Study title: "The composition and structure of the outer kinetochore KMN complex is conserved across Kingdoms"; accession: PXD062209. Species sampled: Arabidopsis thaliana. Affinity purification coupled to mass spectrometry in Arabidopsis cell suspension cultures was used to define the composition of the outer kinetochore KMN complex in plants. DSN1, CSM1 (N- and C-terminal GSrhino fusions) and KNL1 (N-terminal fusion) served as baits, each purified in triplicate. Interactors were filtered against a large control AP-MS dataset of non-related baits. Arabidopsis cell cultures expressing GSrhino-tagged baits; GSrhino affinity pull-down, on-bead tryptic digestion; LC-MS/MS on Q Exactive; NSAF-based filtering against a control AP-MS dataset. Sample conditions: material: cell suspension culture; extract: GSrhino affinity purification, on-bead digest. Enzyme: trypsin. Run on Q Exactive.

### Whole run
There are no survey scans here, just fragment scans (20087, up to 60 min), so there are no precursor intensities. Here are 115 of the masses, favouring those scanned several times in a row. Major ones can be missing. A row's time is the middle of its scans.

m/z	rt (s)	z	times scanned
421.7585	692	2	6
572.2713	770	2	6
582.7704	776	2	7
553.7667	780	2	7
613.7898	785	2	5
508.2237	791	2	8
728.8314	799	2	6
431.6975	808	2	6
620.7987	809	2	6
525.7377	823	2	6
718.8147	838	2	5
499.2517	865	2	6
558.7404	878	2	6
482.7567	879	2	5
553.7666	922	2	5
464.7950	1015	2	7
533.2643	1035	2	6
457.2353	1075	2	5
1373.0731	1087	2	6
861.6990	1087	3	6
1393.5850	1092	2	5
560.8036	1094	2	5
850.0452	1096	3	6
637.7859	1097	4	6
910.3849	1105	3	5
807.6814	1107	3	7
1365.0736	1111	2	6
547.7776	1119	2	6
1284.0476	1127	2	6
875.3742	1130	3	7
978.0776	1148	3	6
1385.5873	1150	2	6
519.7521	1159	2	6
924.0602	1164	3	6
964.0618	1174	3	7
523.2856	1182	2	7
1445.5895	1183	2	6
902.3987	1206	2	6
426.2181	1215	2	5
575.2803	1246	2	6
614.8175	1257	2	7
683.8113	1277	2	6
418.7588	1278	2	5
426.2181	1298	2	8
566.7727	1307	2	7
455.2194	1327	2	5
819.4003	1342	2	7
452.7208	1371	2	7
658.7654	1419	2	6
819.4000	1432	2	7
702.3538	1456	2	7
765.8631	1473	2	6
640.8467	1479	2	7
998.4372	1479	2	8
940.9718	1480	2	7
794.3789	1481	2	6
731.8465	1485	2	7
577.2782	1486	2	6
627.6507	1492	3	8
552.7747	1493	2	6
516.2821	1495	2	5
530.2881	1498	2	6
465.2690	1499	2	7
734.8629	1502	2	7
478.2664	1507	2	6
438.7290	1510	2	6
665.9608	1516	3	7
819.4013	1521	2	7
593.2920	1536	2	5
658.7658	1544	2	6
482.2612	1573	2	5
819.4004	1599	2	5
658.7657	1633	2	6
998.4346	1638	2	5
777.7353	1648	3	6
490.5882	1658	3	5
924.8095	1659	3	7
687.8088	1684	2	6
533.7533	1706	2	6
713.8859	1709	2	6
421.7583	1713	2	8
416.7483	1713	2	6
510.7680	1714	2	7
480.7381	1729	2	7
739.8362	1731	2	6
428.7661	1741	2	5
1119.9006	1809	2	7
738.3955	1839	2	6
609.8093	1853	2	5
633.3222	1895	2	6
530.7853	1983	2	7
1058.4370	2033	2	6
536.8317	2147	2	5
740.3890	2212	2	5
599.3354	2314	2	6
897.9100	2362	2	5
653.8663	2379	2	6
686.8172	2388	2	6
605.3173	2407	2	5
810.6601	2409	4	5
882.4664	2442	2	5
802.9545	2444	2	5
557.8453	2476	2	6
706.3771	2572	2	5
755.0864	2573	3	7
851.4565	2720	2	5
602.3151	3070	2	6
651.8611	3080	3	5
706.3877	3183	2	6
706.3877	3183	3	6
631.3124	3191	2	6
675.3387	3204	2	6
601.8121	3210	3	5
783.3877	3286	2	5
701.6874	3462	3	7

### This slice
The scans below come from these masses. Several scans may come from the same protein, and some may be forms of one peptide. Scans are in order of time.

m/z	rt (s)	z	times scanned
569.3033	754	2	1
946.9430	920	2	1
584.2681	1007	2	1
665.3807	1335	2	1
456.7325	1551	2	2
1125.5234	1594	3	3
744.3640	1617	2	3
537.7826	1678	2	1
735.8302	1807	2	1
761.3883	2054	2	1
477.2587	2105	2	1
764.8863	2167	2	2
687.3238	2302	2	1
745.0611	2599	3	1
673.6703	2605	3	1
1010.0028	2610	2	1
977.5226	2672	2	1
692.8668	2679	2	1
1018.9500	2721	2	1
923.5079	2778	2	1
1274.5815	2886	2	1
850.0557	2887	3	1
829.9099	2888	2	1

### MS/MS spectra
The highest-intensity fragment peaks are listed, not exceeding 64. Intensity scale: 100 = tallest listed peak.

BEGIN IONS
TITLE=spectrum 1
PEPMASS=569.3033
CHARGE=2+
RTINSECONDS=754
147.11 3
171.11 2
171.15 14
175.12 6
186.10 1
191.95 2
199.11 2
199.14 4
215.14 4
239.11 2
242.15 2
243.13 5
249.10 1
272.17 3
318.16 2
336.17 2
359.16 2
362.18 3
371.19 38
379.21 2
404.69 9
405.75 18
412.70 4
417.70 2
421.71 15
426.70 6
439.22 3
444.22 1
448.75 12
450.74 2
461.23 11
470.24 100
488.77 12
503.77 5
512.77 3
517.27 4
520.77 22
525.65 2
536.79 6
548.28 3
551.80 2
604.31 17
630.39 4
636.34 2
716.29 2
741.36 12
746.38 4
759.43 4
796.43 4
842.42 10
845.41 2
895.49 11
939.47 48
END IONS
Leading candidate: VVPTHSENVR
Match probability: 99%
Protein: Mediator of RNA polymerase II transcription subunit 20a (MED20A, Q6NPF4)
Explained peaks: 470.24: y8++, 939.47: y8+, 371.19: y6++, 604.31: y5+, 421.71: y7++, 171.15: a2+, 741.36: y6+, 461.23: y8-H2O++, 842.42: y7+, 175.12: y1+, 199.14: b2+, 517.27: y4+, 412.70: y7-H2O++, 362.18: y6-H2O++, 171.11: internal-PT-CO, 199.11: internal-PT, 239.11: internal-TH, 336.17: internal-PTH, 318.16: internal-PTH-H2O

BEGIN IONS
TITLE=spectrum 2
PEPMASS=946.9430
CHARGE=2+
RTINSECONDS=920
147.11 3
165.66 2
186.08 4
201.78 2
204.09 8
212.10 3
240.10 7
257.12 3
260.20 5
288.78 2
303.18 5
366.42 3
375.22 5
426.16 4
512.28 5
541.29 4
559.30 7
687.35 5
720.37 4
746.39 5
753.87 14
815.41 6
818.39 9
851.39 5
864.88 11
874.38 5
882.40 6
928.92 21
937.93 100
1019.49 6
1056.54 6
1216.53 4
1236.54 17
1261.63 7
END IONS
Leading candidate: EQEGSTLENQHQHDLK
Match probability: 99%
Protein: Transcription initiation factor TFIID subunit 4b (TAF4B, F4K4L7)
Explained peaks: 937.93: precursor-H2O++, 1236.54: b11-NH3+, 753.87: y13++, 864.88: b15-H2O++, 818.39: y14++, 240.10: b2-H2O+, 1261.63: y10+, 882.40: y15++, 1019.49: y8+, 375.22: y3+, 260.20: y2+, 874.38: b8+, 512.28: y4+, 426.16: b4-H2O+, 147.11: y1+

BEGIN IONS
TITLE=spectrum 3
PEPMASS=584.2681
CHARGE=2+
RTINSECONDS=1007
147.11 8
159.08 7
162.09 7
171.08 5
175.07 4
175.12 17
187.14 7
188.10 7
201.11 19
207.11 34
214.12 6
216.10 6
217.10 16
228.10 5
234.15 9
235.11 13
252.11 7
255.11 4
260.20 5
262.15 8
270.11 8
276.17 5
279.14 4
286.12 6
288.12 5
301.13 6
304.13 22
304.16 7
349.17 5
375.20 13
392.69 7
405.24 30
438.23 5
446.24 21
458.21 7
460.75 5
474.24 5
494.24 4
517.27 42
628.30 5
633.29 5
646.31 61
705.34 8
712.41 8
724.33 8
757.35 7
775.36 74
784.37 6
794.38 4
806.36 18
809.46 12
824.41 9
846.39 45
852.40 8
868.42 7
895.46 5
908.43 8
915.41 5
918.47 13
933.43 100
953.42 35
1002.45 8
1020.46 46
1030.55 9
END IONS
Leading candidate: FSSAEEAAAER
Match probability: 99%
Protein: Pentatricopeptide repeat-containing protein At1g10270 (GRP23, Q9SY69)
Explained peaks: 933.43: y9+, 775.36: y7+, 646.31: y6+, 1020.46: y10+, 846.39: y8+, 517.27: y5+, 207.11: a2+, 304.13: b3-H2O+, 446.24: y4+, 175.12: y1+, 217.10: b2-H2O+, 235.11: b2+, 375.20: y3+, 1002.45: y10-H2O+, 270.11: internal-SAE-H2O, 458.21: y9-H2O++, 757.35: y7-H2O+, 304.16: y2+, 214.12: internal-AAA, 915.41: y9-H2O+, 628.30: y6-H2O+, 288.12: internal-SAE, 175.07: internal-SS

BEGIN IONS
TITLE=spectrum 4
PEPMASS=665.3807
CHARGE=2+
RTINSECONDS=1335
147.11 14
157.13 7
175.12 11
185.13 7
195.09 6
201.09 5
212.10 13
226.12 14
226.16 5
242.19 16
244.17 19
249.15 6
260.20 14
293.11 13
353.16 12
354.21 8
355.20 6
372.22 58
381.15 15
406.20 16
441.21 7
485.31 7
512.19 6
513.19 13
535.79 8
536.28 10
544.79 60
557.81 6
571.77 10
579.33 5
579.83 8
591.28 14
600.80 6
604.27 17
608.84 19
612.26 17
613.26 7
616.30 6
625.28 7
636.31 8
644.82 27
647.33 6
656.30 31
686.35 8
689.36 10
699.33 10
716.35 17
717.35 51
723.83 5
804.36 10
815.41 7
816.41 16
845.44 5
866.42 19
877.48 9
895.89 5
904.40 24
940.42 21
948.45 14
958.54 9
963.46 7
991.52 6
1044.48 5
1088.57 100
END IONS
Leading candidate: LKPNTQYIPQK
Match probability: 99%
Protein: Mitogen-activated protein kinase 16 (MPK16, Q8W4J2)
Explained peaks: 1088.57: y9+, 544.79: y9++, 372.22: y3+, 608.84: y10++, 604.27: internal-PNTQY, 242.19: b2+, 147.11: y1+, 536.28: y9-NH3++, 877.48: y7+, 958.54: b8+, 354.21: y3-H2O+, 535.79: y9-H2O++, 441.21: internal-PNTQ, 485.31: y4+, 991.52: y8+, 355.20: y3-NH3+

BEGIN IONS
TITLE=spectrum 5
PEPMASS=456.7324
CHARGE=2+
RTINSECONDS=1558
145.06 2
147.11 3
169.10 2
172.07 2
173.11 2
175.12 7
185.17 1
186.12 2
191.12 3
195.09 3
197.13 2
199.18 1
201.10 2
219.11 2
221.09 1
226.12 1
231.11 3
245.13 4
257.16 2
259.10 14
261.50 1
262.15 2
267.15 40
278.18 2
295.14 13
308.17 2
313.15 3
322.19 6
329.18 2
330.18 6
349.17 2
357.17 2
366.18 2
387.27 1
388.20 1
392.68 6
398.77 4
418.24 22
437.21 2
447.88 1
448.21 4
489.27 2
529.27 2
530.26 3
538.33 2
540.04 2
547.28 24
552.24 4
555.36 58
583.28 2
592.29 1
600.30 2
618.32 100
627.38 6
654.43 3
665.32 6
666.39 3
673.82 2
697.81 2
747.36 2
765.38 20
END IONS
Leading candidate: FFAEGVSR
Match probability: 99%
Protein: Pentatricopeptide repeat-containing protein At1g10270 (GRP23, Q9SY69)
Explained peaks: 618.32: y6+, 267.15: a2+, 547.28: y5+, 418.24: y4+, 765.38: y7+, 295.14: b2+, 175.12: y1+, 552.24: b5+, 448.21: precursor-NH3++, 245.13: y2-NH3+, 530.26: y5-NH3+, 191.12: internal-FA-CO, 366.18: b3+, 219.11: internal-FA, 529.27: y5-H2O+, 357.17: internal-AEGV, 262.15: y2+

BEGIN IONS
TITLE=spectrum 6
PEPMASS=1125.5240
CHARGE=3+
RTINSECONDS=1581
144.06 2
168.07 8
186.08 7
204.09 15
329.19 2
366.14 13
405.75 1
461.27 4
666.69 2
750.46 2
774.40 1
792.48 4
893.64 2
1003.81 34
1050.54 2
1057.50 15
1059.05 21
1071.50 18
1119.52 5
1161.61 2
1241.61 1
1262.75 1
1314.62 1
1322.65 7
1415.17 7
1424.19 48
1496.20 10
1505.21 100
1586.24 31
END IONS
Leading candidate: no reliable match

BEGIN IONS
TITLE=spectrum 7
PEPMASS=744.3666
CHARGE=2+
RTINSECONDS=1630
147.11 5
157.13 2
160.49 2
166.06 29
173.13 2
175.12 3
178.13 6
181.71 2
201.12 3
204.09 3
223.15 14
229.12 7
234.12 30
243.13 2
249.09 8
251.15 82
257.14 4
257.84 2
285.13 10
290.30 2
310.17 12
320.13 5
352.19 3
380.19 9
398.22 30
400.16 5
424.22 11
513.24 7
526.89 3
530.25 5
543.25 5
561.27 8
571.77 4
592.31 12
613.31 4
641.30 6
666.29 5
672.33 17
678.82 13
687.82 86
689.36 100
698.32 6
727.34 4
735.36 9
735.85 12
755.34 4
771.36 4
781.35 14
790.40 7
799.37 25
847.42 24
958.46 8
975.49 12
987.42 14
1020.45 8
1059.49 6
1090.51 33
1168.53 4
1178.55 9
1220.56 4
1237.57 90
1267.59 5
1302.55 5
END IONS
Leading candidate: IHFDQGTPPANYK
Match probability: 99%
Protein: hypothetical protein (AXX17_At4g18660, A0A178UZJ6)
Explained peaks: 689.36: y6+, 1237.57: y11+, 687.82: y12++, 251.15: b2+, 1090.51: y10+, 398.22: b3+, 799.37: b7+, 847.42: y8+, 672.33: y6-NH3+, 781.35: b7-H2O+, 223.15: a2+, 678.82: y12-H2O++, 975.49: y9+, 592.31: y5+, 310.17: y2+, 735.85: precursor-NH3++, 424.22: y3+, 285.13: internal-HF, 735.36: precursor-H2O++, 380.19: internal-PPAN, 1178.55: b11+, 958.46: y9-NH3+, 513.24: b4+, 790.40: y7+, 698.32: b6+, 641.30: b5+, 147.11: y1+, 543.25: internal-PPANY, 400.16: internal-HFD, 257.14: internal-HF-CO, 613.31: a5+

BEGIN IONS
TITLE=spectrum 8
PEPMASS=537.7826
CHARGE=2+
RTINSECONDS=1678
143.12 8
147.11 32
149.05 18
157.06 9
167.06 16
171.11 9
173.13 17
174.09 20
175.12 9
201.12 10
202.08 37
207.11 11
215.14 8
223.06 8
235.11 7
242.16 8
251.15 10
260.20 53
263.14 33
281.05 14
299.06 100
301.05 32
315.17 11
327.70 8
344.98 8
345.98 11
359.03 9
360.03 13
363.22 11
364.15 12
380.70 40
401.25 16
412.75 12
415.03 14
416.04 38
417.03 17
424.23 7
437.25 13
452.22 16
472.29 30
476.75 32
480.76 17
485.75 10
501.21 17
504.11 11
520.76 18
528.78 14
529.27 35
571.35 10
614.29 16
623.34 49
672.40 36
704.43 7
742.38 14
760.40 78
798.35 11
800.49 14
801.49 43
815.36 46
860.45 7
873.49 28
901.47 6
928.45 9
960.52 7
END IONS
Leading candidate: NSLHSFELK
Match probability: 99%
Protein: hypothetical protein (AXX17_At4g18660, A0A178UZJ6)
Explained peaks: 760.40: y6+, 260.20: y2+, 623.34: y5+, 815.36: b7+, 380.70: y6++, 202.08: b2+, 529.27: precursor-NH3++, 147.11: y1+, 873.49: y7+, 174.09: a2+, 480.76: y8++, 501.21: internal-HSFE, 173.13: internal-SL-CO, 452.22: b4+, 742.38: y6-H2O+, 528.78: precursor-H2O++, 437.25: y7++, 364.15: internal-SFE, 315.17: b3+, 798.35: b7-NH3+, 207.11: internal-SF-CO, 251.15: internal-LH, 201.12: internal-SL, 928.45: b8+, 960.52: y8+, 424.23: a4+, 235.11: internal-SF

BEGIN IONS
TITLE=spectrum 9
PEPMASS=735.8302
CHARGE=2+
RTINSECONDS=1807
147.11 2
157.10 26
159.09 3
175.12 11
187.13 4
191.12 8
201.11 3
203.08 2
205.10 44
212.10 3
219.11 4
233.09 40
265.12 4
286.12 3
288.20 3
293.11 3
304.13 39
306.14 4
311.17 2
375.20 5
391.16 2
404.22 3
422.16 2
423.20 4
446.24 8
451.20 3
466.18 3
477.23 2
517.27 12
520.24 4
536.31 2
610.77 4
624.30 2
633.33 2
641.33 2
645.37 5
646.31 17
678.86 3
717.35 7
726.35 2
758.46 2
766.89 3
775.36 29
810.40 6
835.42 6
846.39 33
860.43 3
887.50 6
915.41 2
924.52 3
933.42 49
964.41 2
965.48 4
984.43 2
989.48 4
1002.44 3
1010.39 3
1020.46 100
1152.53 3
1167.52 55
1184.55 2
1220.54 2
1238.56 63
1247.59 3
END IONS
Relative to scan 3, this peptide measures about 303.12 Da heavier. The peaks in common include scan 3's y3+, y4+, y5+, y6+, y7+, y8+, y9+ and y10+.
Leading candidate: TMAFSSAEEAAAER
Match probability: 99%
Protein: Pentatricopeptide repeat-containing protein At1g10270 (GRP23, Q9SY69)
Explained peaks: 1020.46: y10+, 1238.56: y12+, 1167.52: y11+, 933.42: y9+, 205.10: a2+, 233.09: b2+, 304.13: b3+, 846.39: y8+, 775.36: y7+, 646.31: y6+, 517.27: y5+, 175.12: y1+, 446.24: y4+, 191.12: internal-AF-CO, 375.20: y3+, 423.20: a4+, 306.14: internal-AFS, 610.77: y12-H2O++, 219.11: internal-AF, 286.12: b3-H2O+, 1002.44: y10-H2O+, 451.20: b4+, 915.41: y9-H2O+, 1220.54: y12-H2O+, 203.08: internal-MA

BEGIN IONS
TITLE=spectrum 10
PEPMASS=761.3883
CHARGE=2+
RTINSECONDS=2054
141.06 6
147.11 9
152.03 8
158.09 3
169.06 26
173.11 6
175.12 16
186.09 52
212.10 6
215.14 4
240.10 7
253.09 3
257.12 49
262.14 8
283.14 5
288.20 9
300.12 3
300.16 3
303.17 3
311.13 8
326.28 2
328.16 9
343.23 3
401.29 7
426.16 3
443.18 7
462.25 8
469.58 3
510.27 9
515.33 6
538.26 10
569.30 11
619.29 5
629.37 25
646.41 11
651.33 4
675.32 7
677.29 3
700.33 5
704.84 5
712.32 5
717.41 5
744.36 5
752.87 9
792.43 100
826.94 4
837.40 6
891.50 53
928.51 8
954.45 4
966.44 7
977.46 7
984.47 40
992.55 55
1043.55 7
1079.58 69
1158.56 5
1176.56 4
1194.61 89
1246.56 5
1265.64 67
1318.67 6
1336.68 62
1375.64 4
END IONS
Leading candidate: GQAADSTVYNNLIR
Match probability: 99%
Protein: Pentatricopeptide repeat-containing protein At1g10270 (GRP23, Q9SY69)
Explained peaks: 792.43: y6+, 1194.61: y10+, 1079.58: y9+, 1265.64: y11+, 1336.68: y12+, 992.55: y8+, 891.50: y7+, 186.09: b2+, 257.12: b3+, 169.06: b2-NH3+, 629.37: y5+, 175.12: y1+, 328.16: b4+, 288.20: y2+, 752.87: precursor-NH3++, 311.13: b4-NH3+, 443.18: b5+, 240.10: b3-NH3+, 401.29: y3+, 1318.67: y12-H2O+, 515.33: y4+, 712.32: b8-H2O+, 158.09: a2+, 426.16: b5-NH3+, 300.16: a4+

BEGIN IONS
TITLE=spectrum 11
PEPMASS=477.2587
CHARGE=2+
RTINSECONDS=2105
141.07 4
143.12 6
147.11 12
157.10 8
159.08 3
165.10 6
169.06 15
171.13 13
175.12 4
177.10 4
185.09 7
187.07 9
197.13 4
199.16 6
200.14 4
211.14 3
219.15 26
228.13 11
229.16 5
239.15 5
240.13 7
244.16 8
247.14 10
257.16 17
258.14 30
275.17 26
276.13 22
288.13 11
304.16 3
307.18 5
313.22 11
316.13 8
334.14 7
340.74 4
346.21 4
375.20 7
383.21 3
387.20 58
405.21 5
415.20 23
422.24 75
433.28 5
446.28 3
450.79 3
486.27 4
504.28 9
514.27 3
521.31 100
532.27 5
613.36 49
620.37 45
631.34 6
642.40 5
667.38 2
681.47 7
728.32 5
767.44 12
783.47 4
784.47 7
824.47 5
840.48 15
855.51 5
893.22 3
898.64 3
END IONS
Leading candidate: EGFVVFQK
Match probability: 99%
Protein: 26S proteasome non-ATPase regulatory subunit 8 homolog A (RPN12A, Q9SGW3)
Explained peaks: 521.31: y4+, 422.24: y3+, 620.37: y5+, 258.14: y2-NH3+, 219.15: internal-FV-CO, 275.17: y2+, 415.20: b4-H2O+, 276.13: internal-FQ, 257.16: y2-H2O+, 169.06: b2-H2O+, 767.44: y6+, 147.11: y1+, 247.14: internal-FV, 187.07: b2+, 504.28: y4-NH3+, 316.13: b3-H2O+, 375.20: internal-VFQ, 334.14: b3+, 405.21: y3-NH3+, 532.27: b5+, 824.47: y7+, 346.21: internal-FVV, 159.08: a2+, 304.16: internal-GFV, 514.27: b5-H2O+

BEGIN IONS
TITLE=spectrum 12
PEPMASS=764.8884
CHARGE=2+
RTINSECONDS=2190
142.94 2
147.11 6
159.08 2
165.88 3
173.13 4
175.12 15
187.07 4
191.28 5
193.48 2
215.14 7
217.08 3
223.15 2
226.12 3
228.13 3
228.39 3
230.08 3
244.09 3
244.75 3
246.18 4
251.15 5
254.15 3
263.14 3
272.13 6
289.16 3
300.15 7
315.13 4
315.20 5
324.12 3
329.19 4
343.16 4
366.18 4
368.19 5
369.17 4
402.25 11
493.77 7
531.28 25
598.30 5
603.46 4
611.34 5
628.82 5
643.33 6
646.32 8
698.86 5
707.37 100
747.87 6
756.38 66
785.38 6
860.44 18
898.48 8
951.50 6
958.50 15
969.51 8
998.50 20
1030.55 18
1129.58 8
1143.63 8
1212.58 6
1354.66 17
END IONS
Leading candidate: DALNEALRDELNR
Match probability: 99%
Protein: Transcription factor VIP1 (VIP1, Q9MA75)
Explained peaks: 707.37: y12++, 756.38: precursor-NH3++, 531.28: y4+, 998.50: b9+, 1354.66: b12+, 175.12: y1+, 402.25: y3+, 646.32: y5+, 969.51: y8-NH3+, 898.48: y7-NH3+, 300.15: b3+, 493.77: y8++, 272.13: y2-NH3+, 785.38: y6-NH3+, 1212.58: y10-NH3+, 698.86: y12-NH3++, 187.07: b2+, 315.13: internal-NEA, 228.13: internal-LN, 244.09: internal-NE, 289.16: y2+, 159.08: a2+

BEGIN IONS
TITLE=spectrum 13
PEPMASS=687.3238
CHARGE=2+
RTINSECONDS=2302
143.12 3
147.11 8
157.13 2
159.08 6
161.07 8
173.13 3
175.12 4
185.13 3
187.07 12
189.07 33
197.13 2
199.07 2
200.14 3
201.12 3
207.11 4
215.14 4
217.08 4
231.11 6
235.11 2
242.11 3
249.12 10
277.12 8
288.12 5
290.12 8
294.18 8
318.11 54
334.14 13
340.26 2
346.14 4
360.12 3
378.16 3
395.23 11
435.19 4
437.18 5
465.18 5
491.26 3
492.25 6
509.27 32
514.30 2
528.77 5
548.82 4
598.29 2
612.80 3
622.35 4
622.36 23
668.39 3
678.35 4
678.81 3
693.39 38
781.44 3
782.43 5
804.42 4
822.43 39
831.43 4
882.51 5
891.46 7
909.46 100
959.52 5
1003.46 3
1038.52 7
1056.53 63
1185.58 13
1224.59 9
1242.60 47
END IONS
Leading candidate: MGEFSEAINTFK
Match probability: 99%
Protein: Pentatricopeptide repeat-containing protein At1g10270 (GRP23, Q9SY69)
Explained peaks: 909.46: y8+, 1056.53: y9+, 318.11: b3+, 1242.60: y11+, 822.43: y7+, 693.39: y6+, 189.07: b2+, 509.27: y4+, 622.36: y5+, 334.14: internal-GEF, 1185.58: y10+, 187.07: internal-GE, 395.23: y3+, 249.12: internal-TF, 1224.59: y11-H2O+, 290.12: a3+, 294.18: y2+, 277.12: internal-EF, 147.11: y1+, 161.07: a2+, 1038.52: y9-H2O+, 891.46: y8-H2O+, 231.11: internal-TF-H2O, 492.25: y4-NH3+, 437.18: a4+, 288.12: internal-SEA, 528.77: y9++, 465.18: b4+, 217.08: internal-SE, 435.19: internal-FSEA, 804.42: y7-H2O+, 207.11: internal-FS-CO, 678.81: precursor-NH3++, 185.13: internal-AI, 491.26: y4-H2O+, 612.80: y11-H2O++, 199.07: internal-SE-H2O, 157.13: internal-AI-CO, 235.11: internal-FS

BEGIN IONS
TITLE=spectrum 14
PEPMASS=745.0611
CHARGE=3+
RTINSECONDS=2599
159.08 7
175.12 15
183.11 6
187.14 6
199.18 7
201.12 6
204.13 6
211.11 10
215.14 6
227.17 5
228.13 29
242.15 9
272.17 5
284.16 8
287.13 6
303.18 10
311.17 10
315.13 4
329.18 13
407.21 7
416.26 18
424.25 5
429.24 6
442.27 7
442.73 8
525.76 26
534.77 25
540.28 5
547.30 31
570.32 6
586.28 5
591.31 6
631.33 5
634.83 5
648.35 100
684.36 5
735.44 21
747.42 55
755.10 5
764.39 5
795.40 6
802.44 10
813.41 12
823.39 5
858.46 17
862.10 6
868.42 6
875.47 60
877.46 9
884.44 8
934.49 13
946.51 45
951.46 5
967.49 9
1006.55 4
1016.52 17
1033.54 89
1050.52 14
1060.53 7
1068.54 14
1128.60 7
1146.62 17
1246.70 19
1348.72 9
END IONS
Leading candidate: VQTLQNEATTLSAQVTMLQR isolated at M+1
Match probability: 99%
Protein: Transcription factor VIP1 (VIP1, Q9MA75)
Explained peaks: 648.35: y5+, 1033.54: y9+, 875.47: y7+, 747.42: y6+, 946.51: y8+, 547.30: y4+, 228.13: b2+, 416.26: y3+, 1146.62: y10+, 1016.52: y9-NH3+, 175.12: y1+, 1068.54: b10-H2O+, 329.18: b3+, 813.41: b7+, 303.18: y2+, 211.11: b2-NH3+, 311.17: b3-H2O+, 967.49: b9-H2O+, 242.15: internal-LQ, 1348.72: y12+, 884.44: b8+, 442.27: b4+, 795.40: b7-H2O+, 215.14: internal-TL, 570.32: b5+, 429.24: y7-H2O++, 287.13: internal-SAQ, 183.11: internal-LS-H2O, 201.12: internal-LS, 187.14: internal-TL-CO, 684.36: b6+, 424.25: b4-H2O+, 631.33: y5-NH3+, 315.13: internal-NEA

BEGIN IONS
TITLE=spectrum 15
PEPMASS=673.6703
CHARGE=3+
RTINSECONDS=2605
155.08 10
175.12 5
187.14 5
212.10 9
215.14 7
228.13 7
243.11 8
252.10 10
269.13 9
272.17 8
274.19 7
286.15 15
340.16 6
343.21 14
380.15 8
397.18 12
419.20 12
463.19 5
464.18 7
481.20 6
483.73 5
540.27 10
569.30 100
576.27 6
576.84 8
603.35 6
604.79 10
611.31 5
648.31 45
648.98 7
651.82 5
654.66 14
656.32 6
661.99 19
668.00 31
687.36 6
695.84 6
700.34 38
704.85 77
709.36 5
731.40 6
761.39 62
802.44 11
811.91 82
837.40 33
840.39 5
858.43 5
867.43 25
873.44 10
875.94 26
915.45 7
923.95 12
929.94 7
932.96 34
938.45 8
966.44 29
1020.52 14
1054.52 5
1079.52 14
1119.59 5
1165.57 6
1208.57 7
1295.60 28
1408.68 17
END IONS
Leading candidate: GPNQTILSEIEHMPEAPR
Match probability: 99%
Protein: Transcription factor VIP1 (VIP1, Q9MA75)
Explained peaks: 569.30: y5+, 811.91: y14++, 704.85: y12++, 761.39: y13++, 648.31: y11++, 700.34: y6+, 932.96: y16++, 837.40: y7+, 668.00: precursor-NH3+++, 966.44: y8+, 1295.60: y11+, 875.94: y15++, 867.43: y15-NH3++, 1408.68: y12+, 654.66: y17+++, 343.21: y3+, 1079.52: y9+, 923.95: y16-H2O++, 419.20: y7++, 397.18: b4+, 540.27: y9++, 155.08: b2+, 252.10: b3-NH3+, 604.79: y10++, 269.13: b3+, 212.10: internal-PN, 272.17: y2+, 243.11: internal-NQ, 380.15: b4-NH3+, 1208.57: y10+, 215.14: internal-TI, 1165.57: b11-NH3+, 695.84: y12-H2O++, 340.16: internal-PNQ, 481.20: b5-NH3+, 187.14: internal-TI-CO, 175.12: y1+, 651.82: b12-NH3++, 611.31: b6+, 483.73: y8++

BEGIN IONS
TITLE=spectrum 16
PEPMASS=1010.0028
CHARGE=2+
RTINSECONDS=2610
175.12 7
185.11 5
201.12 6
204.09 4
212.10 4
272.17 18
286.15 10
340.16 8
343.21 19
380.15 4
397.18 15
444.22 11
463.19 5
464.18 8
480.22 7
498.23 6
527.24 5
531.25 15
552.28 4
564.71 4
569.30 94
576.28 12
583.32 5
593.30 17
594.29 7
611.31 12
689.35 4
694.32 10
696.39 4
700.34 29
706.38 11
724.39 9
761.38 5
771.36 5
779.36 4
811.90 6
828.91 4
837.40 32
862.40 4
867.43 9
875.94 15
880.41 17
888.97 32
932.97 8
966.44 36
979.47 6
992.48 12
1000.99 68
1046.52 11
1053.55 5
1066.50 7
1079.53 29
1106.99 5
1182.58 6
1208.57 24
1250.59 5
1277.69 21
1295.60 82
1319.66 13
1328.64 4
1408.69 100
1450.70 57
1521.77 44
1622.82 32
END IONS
Same neutral mass as scan 15, in a different charge state and at about the same time. The peaks in common include scan 15's y9+, y10+, y11+, y12+, y13++, y14++, y15++ and y16++.
Leading candidate: GPNQTILSEIEHMPEAPR
Match probability: 99%
Protein: Transcription factor VIP1 (VIP1, Q9MA75)
Explained peaks: 1408.69: y12+, 569.30: y5+, 1295.60: y11+, 1000.99: precursor-H2O++, 1450.70: b13+, 1521.77: y13+, 966.44: y8+, 837.40: y7+, 1622.82: y14+, 1079.53: y9+, 700.34: y6+, 1208.57: y10+, 343.21: y3+, 272.17: y2+, 593.30: b6-H2O+, 397.18: b4+, 875.94: y15++, 1319.66: b12+, 611.31: b6+, 706.38: b7-H2O+, 724.39: b7+, 867.43: y15-NH3++, 932.97: y16++, 340.16: internal-PNQ, 480.22: b5-H2O+, 594.29: b6-NH3+, 175.12: y1+, 1182.58: b11+, 498.23: b5+, 201.12: internal-LS, 811.90: y14++, 761.38: y13++, 583.32: a6+, 1053.55: b10+, 552.28: y5-NH3+, 380.15: b4-NH3+, 212.10: internal-PN

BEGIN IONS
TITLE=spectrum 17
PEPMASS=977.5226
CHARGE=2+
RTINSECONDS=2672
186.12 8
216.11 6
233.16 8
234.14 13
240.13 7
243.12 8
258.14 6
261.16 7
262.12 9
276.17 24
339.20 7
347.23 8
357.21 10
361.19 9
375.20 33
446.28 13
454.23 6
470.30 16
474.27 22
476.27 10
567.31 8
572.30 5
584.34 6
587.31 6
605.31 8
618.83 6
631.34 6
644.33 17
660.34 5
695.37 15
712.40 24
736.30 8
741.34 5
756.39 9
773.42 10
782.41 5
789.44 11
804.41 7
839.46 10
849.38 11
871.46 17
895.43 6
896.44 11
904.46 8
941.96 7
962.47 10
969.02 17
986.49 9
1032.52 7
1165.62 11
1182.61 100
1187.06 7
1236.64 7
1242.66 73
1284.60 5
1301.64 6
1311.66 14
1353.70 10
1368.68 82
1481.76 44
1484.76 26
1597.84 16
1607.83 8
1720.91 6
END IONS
Leading candidate: KEVINQPLQDALEELSK
Match probability: 90%
Protein: hypothetical protein (AXX17_At4g18660, A0A178UZJ6)
Explained peaks: 1242.66: y11+, 1484.76: y13+, 712.40: b6+, 969.02: precursor-NH3++, 1597.84: y14+, 470.30: b4+, 695.37: b6-NH3+, 234.14: y2+, 1165.62: b10+, 789.44: y7+, 1353.70: y12-NH3+, 476.27: y4+, 357.21: b3+, 1607.83: b14+, 567.31: b5-NH3+, 904.46: y8+, 347.23: y3+, 605.31: y5+, 240.13: b2-H2O+, 1032.52: y9+, 339.20: b3-H2O+, 804.41: b14++, 454.23: internal-PLQD, 584.34: b5+, 258.14: b2+, 587.31: y5-H2O+, 1720.91: b15+, 618.83: b11++

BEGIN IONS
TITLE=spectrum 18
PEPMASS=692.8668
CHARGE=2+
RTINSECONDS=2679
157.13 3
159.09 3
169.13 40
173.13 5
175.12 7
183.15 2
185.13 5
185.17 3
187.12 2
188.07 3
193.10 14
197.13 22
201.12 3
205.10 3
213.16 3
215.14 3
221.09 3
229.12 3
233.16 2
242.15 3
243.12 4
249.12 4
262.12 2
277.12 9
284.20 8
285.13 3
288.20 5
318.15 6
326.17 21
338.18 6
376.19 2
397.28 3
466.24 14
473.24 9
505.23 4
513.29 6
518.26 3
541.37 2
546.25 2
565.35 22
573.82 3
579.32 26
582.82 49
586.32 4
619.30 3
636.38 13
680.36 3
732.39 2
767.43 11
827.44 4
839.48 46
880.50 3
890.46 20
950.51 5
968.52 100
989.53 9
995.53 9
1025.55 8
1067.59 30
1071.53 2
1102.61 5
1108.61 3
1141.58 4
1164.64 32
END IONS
Leading candidate: FEIDLMAPPPVR
Match probability: 90%
Other candidates: GYPVEFLIQYR (confidence 5%)
Another sequence also explains some of the peaks.
Protein: Protein TIME FOR COFFEE (TIC, Q94KE2)
Explained peaks, taking the likeliest candidate: 565.35: y5+, 636.38: y6+, 767.43: y7+, 277.12: b2+, 995.53: y9+, 175.12: y1+, 249.12: a2+, 505.23: b4+, 880.50: y8+, 1108.61: y10+
Probable co-eluting peptide: IAVLVGTITDDLR/2 at m/z 693.40, with 185.13: b2+, 284.20: b3+, 288.20: y2+, 397.28: b4+, 518.26: y4+, 619.30: y5+, 732.39: y6+, 890.46: y8+, 989.53: y9+, 1102.61: y10+

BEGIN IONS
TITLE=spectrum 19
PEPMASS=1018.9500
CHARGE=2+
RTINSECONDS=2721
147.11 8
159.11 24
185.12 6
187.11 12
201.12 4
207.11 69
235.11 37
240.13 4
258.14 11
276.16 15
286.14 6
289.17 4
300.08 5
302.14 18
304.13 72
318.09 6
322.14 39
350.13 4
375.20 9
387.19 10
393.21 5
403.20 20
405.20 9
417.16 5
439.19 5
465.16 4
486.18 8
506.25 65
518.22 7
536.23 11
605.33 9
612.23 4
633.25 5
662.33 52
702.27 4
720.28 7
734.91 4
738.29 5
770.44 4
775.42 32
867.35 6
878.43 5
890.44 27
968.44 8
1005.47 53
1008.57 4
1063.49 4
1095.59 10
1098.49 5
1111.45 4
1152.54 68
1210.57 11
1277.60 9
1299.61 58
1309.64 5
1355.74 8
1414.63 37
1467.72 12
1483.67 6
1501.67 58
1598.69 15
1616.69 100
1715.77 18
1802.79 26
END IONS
Leading candidate: SFSVDSDFFDDLGVTEEK
Match probability: 99%
Protein: Transcription factor VIP1 (VIP1, Q9MA75)
Explained peaks: 1616.69: y14+, 304.13: b3-H2O+, 207.11: a2+, 1152.54: y10+, 506.25: y4+, 1501.67: y13+, 1299.61: y11+, 1005.47: y9+, 662.33: y6+, 322.14: b3+, 235.11: b2+, 1414.63: y12+, 775.42: y7+, 890.44: y8+, 1802.79: y16+, 159.11: internal-SV-CO, 403.20: b4-H2O+, 302.14: internal-SVD, 1715.77: y15+, 1598.69: y14-H2O+, 276.16: y2+, 187.11: internal-SV, 536.23: b5+, 258.14: y2-H2O+, 387.19: y3-H2O+, 405.20: y3+, 147.11: y1+, 720.28: b7-H2O+, 518.22: b5-H2O+, 286.14: internal-DLG, 318.09: internal-DSD, 867.35: b8-H2O+, 738.29: b7+, 417.16: internal-VDSD, 300.08: internal-DSD-H2O, 350.13: internal-SDF, 465.16: internal-DSDF, 201.12: internal-VT

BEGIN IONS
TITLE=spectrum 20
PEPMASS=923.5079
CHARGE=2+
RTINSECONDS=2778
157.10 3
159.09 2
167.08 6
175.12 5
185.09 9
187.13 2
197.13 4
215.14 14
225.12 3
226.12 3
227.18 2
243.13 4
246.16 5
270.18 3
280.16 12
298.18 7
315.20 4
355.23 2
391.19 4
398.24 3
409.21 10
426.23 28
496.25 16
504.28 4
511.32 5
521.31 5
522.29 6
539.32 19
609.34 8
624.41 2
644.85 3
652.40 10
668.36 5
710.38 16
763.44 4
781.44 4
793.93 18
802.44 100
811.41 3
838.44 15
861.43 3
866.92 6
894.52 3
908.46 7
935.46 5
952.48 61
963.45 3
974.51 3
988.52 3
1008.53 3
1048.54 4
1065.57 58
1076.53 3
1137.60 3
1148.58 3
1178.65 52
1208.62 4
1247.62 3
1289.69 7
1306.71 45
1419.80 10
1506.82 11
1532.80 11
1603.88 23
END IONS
Leading candidate: EIPSLQLINQTLSYAR
Match probability: 99%
Protein: 26S proteasome non-ATPase regulatory subunit 8 homolog A (RPN12A, Q9SGW3)
Explained peaks: 802.44: y14++, 952.48: y8+, 1065.57: y9+, 1178.65: y10+, 1306.71: y11+, 426.23: internal-PSLQ, 1603.88: y14+, 539.32: internal-PSLQL, 793.93: y14-NH3++, 710.38: y6+, 496.25: y4+, 838.44: y7+, 215.14: a2+, 280.16: internal-IPS-H2O, 1506.82: y13+, 409.21: y3+, 1419.80: y12+, 652.40: internal-PSLQLI, 185.09: internal-PS, 609.34: y5+, 298.18: internal-IPS, 1289.69: y11-NH3+, 522.29: b5-H2O+, 167.08: internal-PS-H2O, 175.12: y1+, 935.46: y8-NH3+, 246.16: y2+, 668.36: b6+, 243.13: b2+, 1048.54: y9-NH3+, 781.44: b7+, 763.44: b7-H2O+, 157.10: internal-PS-CO, 644.85: y11-H2O++, 225.12: b2-H2O+, 355.23: internal-LQL, 227.18: internal-LI

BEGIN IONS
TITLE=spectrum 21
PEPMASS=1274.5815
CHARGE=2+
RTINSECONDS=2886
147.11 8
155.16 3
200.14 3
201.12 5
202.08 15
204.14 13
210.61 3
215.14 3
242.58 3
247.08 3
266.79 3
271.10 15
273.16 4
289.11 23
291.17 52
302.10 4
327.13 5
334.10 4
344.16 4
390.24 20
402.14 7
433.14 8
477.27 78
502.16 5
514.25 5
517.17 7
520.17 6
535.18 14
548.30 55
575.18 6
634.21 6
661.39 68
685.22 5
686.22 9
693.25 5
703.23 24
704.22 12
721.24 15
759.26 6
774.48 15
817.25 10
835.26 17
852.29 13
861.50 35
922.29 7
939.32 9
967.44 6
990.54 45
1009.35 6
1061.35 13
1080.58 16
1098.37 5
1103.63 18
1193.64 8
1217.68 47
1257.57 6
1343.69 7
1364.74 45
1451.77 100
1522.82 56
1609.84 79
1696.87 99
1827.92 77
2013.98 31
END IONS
Leading candidate: SNSMDGEMSSASFNIESILASVSGK
Match probability: 99%
Protein: Transcription factor VIP1 (VIP1, Q9MA75)
Explained peaks: 1451.77: y14+, 1696.87: y17+, 1609.84: y16+, 477.27: y5+, 1827.92: y18+, 661.39: y7+, 1522.82: y15+, 548.30: y6+, 291.17: y3+, 1217.68: y12+, 990.54: y10+, 1364.74: y13+, 861.50: y9+, 2013.98: y20+, 703.23: b7-H2O+, 289.11: b3+, 390.24: y4+, 1103.63: y11+, 835.26: b8-NH3+, 774.48: y8+, 271.10: b3-H2O+, 202.08: b2+, 721.24: b7+, 535.18: b5+, 852.29: b8+, 204.14: y2+, 704.22: b7-NH3+, 939.32: b9+, 147.11: y1+, 433.14: internal-MDGE, 922.29: b9-NH3+, 402.14: b4-H2O+, 517.17: b5-H2O+, 575.18: b6-NH3+, 201.12: internal-SI, 693.25: a7+, 334.10: internal-SMD, 302.10: internal-DGE, 273.16: y3-H2O+

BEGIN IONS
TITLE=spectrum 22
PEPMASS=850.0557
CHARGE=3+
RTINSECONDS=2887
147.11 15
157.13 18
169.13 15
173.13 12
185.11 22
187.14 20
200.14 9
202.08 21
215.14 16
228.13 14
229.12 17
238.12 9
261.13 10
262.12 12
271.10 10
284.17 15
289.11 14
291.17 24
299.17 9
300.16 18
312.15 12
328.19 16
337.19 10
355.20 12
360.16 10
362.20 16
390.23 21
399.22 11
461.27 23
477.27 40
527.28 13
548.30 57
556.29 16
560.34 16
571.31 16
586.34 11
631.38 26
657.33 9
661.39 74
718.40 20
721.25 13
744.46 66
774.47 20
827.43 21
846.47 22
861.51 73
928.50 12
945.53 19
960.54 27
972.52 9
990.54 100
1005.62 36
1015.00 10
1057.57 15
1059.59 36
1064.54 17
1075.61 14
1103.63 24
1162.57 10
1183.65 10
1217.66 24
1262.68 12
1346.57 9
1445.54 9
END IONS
Same neutral mass as scan 21, at another charge and at about the same time. The peaks in common include that scan's y5+, y6+, y7+, y8+, y9+, y10+, y11+ and y12+.
Leading candidate: SNSMDGEMSSASFNIESILASVSGK
Match probability: 99%
Protein: Transcription factor VIP1 (VIP1, Q9MA75)
Explained peaks: 990.54: y10+, 661.39: y7+, 861.51: y9+, 548.30: y6+, 477.27: y5+, 1217.66: y12+, 291.17: y3+, 1103.63: y11+, 202.08: b2+, 390.23: y4+, 774.47: y8+, 147.11: y1+, 289.11: b3+, 228.13: internal-NI, 721.25: b7+, 262.12: internal-FN, 271.10: b3-H2O+, 1445.54: b14+, 200.14: internal-NI-CO
Probable co-eluting peptide: DIVAQIVSASIAGDIVK/2 at m/z 849.98, with 229.12: b2+, 328.19: b3+, 399.22: b4+, 527.28: b5+, 960.54: y10+

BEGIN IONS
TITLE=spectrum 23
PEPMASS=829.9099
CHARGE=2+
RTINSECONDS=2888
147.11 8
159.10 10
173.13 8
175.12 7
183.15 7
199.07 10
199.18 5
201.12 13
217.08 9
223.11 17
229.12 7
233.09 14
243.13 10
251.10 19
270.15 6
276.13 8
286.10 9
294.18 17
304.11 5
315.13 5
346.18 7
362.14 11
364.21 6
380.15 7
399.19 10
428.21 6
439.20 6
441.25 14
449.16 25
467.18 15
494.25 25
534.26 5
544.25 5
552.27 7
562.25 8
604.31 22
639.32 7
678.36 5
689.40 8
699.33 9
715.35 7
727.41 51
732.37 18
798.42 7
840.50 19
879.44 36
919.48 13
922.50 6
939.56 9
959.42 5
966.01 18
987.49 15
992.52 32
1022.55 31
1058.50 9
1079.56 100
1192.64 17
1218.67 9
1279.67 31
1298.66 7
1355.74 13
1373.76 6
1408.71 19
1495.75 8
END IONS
Leading candidate: YSESISLFQYFFK
Match probability: 99%
Protein: Pentatricopeptide repeat-containing protein At1g10270 (GRP23, Q9SY69)
Explained peaks: 1079.56: y8+, 879.44: y6+, 992.52: y7+, 1279.67: y10+, 449.16: b4-H2O+, 604.31: y4+, 251.10: b2+, 1408.71: y11+, 732.37: y5+, 1192.64: y9+, 294.18: y2+, 223.11: a2+, 467.18: b4+, 233.09: b2-H2O+, 441.25: y3+, 201.12: internal-SI, 362.14: b3-H2O+, 199.07: internal-SE-H2O, 286.10: internal-SES-H2O, 217.08: internal-SE, 1495.75: y12+, 562.25: b5-H2O+, 173.13: internal-SI-CO, 276.13: internal-FQ, 147.11: y1+, 715.35: y5-NH3+, 380.15: b3+, 439.20: internal-FQY, 304.11: internal-SES

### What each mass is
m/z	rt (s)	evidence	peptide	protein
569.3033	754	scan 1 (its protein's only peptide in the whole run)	VVPTHSENVR	MED20A (rests on one peptide)
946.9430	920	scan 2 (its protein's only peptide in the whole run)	EQEGSTLENQHQHDLK	TAF4B (rests on one peptide)
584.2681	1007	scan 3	FSSAEEAAAER	GRP23
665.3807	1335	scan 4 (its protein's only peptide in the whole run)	LKPNTQYIPQK	MPK16 (rests on one peptide)
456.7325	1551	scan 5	FFAEGVSR	GRP23
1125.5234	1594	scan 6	unlabelled	-
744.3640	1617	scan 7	IHFDQGTPPANYK	hypothetical protein (A0A178UZJ6)
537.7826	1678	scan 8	NSLHSFELK	hypothetical protein (A0A178UZJ6)
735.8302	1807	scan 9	TMAFSSAEEAAAER	GRP23
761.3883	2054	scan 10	GQAADSTVYNNLIR	GRP23
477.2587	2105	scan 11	EGFVVFQK	RPN12A
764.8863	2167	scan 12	DALNEALRDELNR	VIP1
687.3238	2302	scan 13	MGEFSEAINTFK	GRP23
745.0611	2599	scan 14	VQTLQNEATTLSAQVTMLQR isolated at M+1	VIP1
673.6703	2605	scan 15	GPNQTILSEIEHMPEAPR	VIP1
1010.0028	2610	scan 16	GPNQTILSEIEHMPEAPR	VIP1
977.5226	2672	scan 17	KEVINQPLQDALEELSK	hypothetical protein (A0A178UZJ6)
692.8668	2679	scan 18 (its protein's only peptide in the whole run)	FEIDLMAPPPVR	TIC (rests on one peptide)
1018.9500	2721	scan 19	SFSVDSDFFDDLGVTEEK	VIP1
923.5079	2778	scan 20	EIPSLQLINQTLSYAR	RPN12A
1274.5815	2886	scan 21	SNSMDGEMSSASFNIESILASVSGK	VIP1
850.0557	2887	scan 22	SNSMDGEMSSASFNIESILASVSGK	VIP1
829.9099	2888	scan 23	YSESISLFQYFFK	GRP23

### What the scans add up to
- Scans 3, 5, 9, 10, 13 and 23: 6 peptides of Pentatricopeptide repeat-containing protein At1g10270 (GRP23, Q9SY69). These scans cover residues 87-100, 196-208, 282-295, 410-421 and 458-465 of its 913 residues.
- Scans 7, 8 and 17: 3 peptides of hypothetical protein (AXX17_At4g18660, A0A178UZJ6). These scans cover residues 33-45, 75-83 and 184-200 of its 205 residues.
- Scans 11 and 20: 2 peptides of 26S proteasome non-ATPase regulatory subunit 8 homolog A (RPN12A, Q9SGW3). These scans cover residues 230-237 and 246-261 of its 267 residues.
- Scans 12, 14, 15, 16, 19, 21 and 22: 5 peptides of Transcription factor VIP1 (VIP1, Q9MA75). These scans cover residues 7-24, 113-130, 149-173, 226-245 and 272-284 of its 341 residues.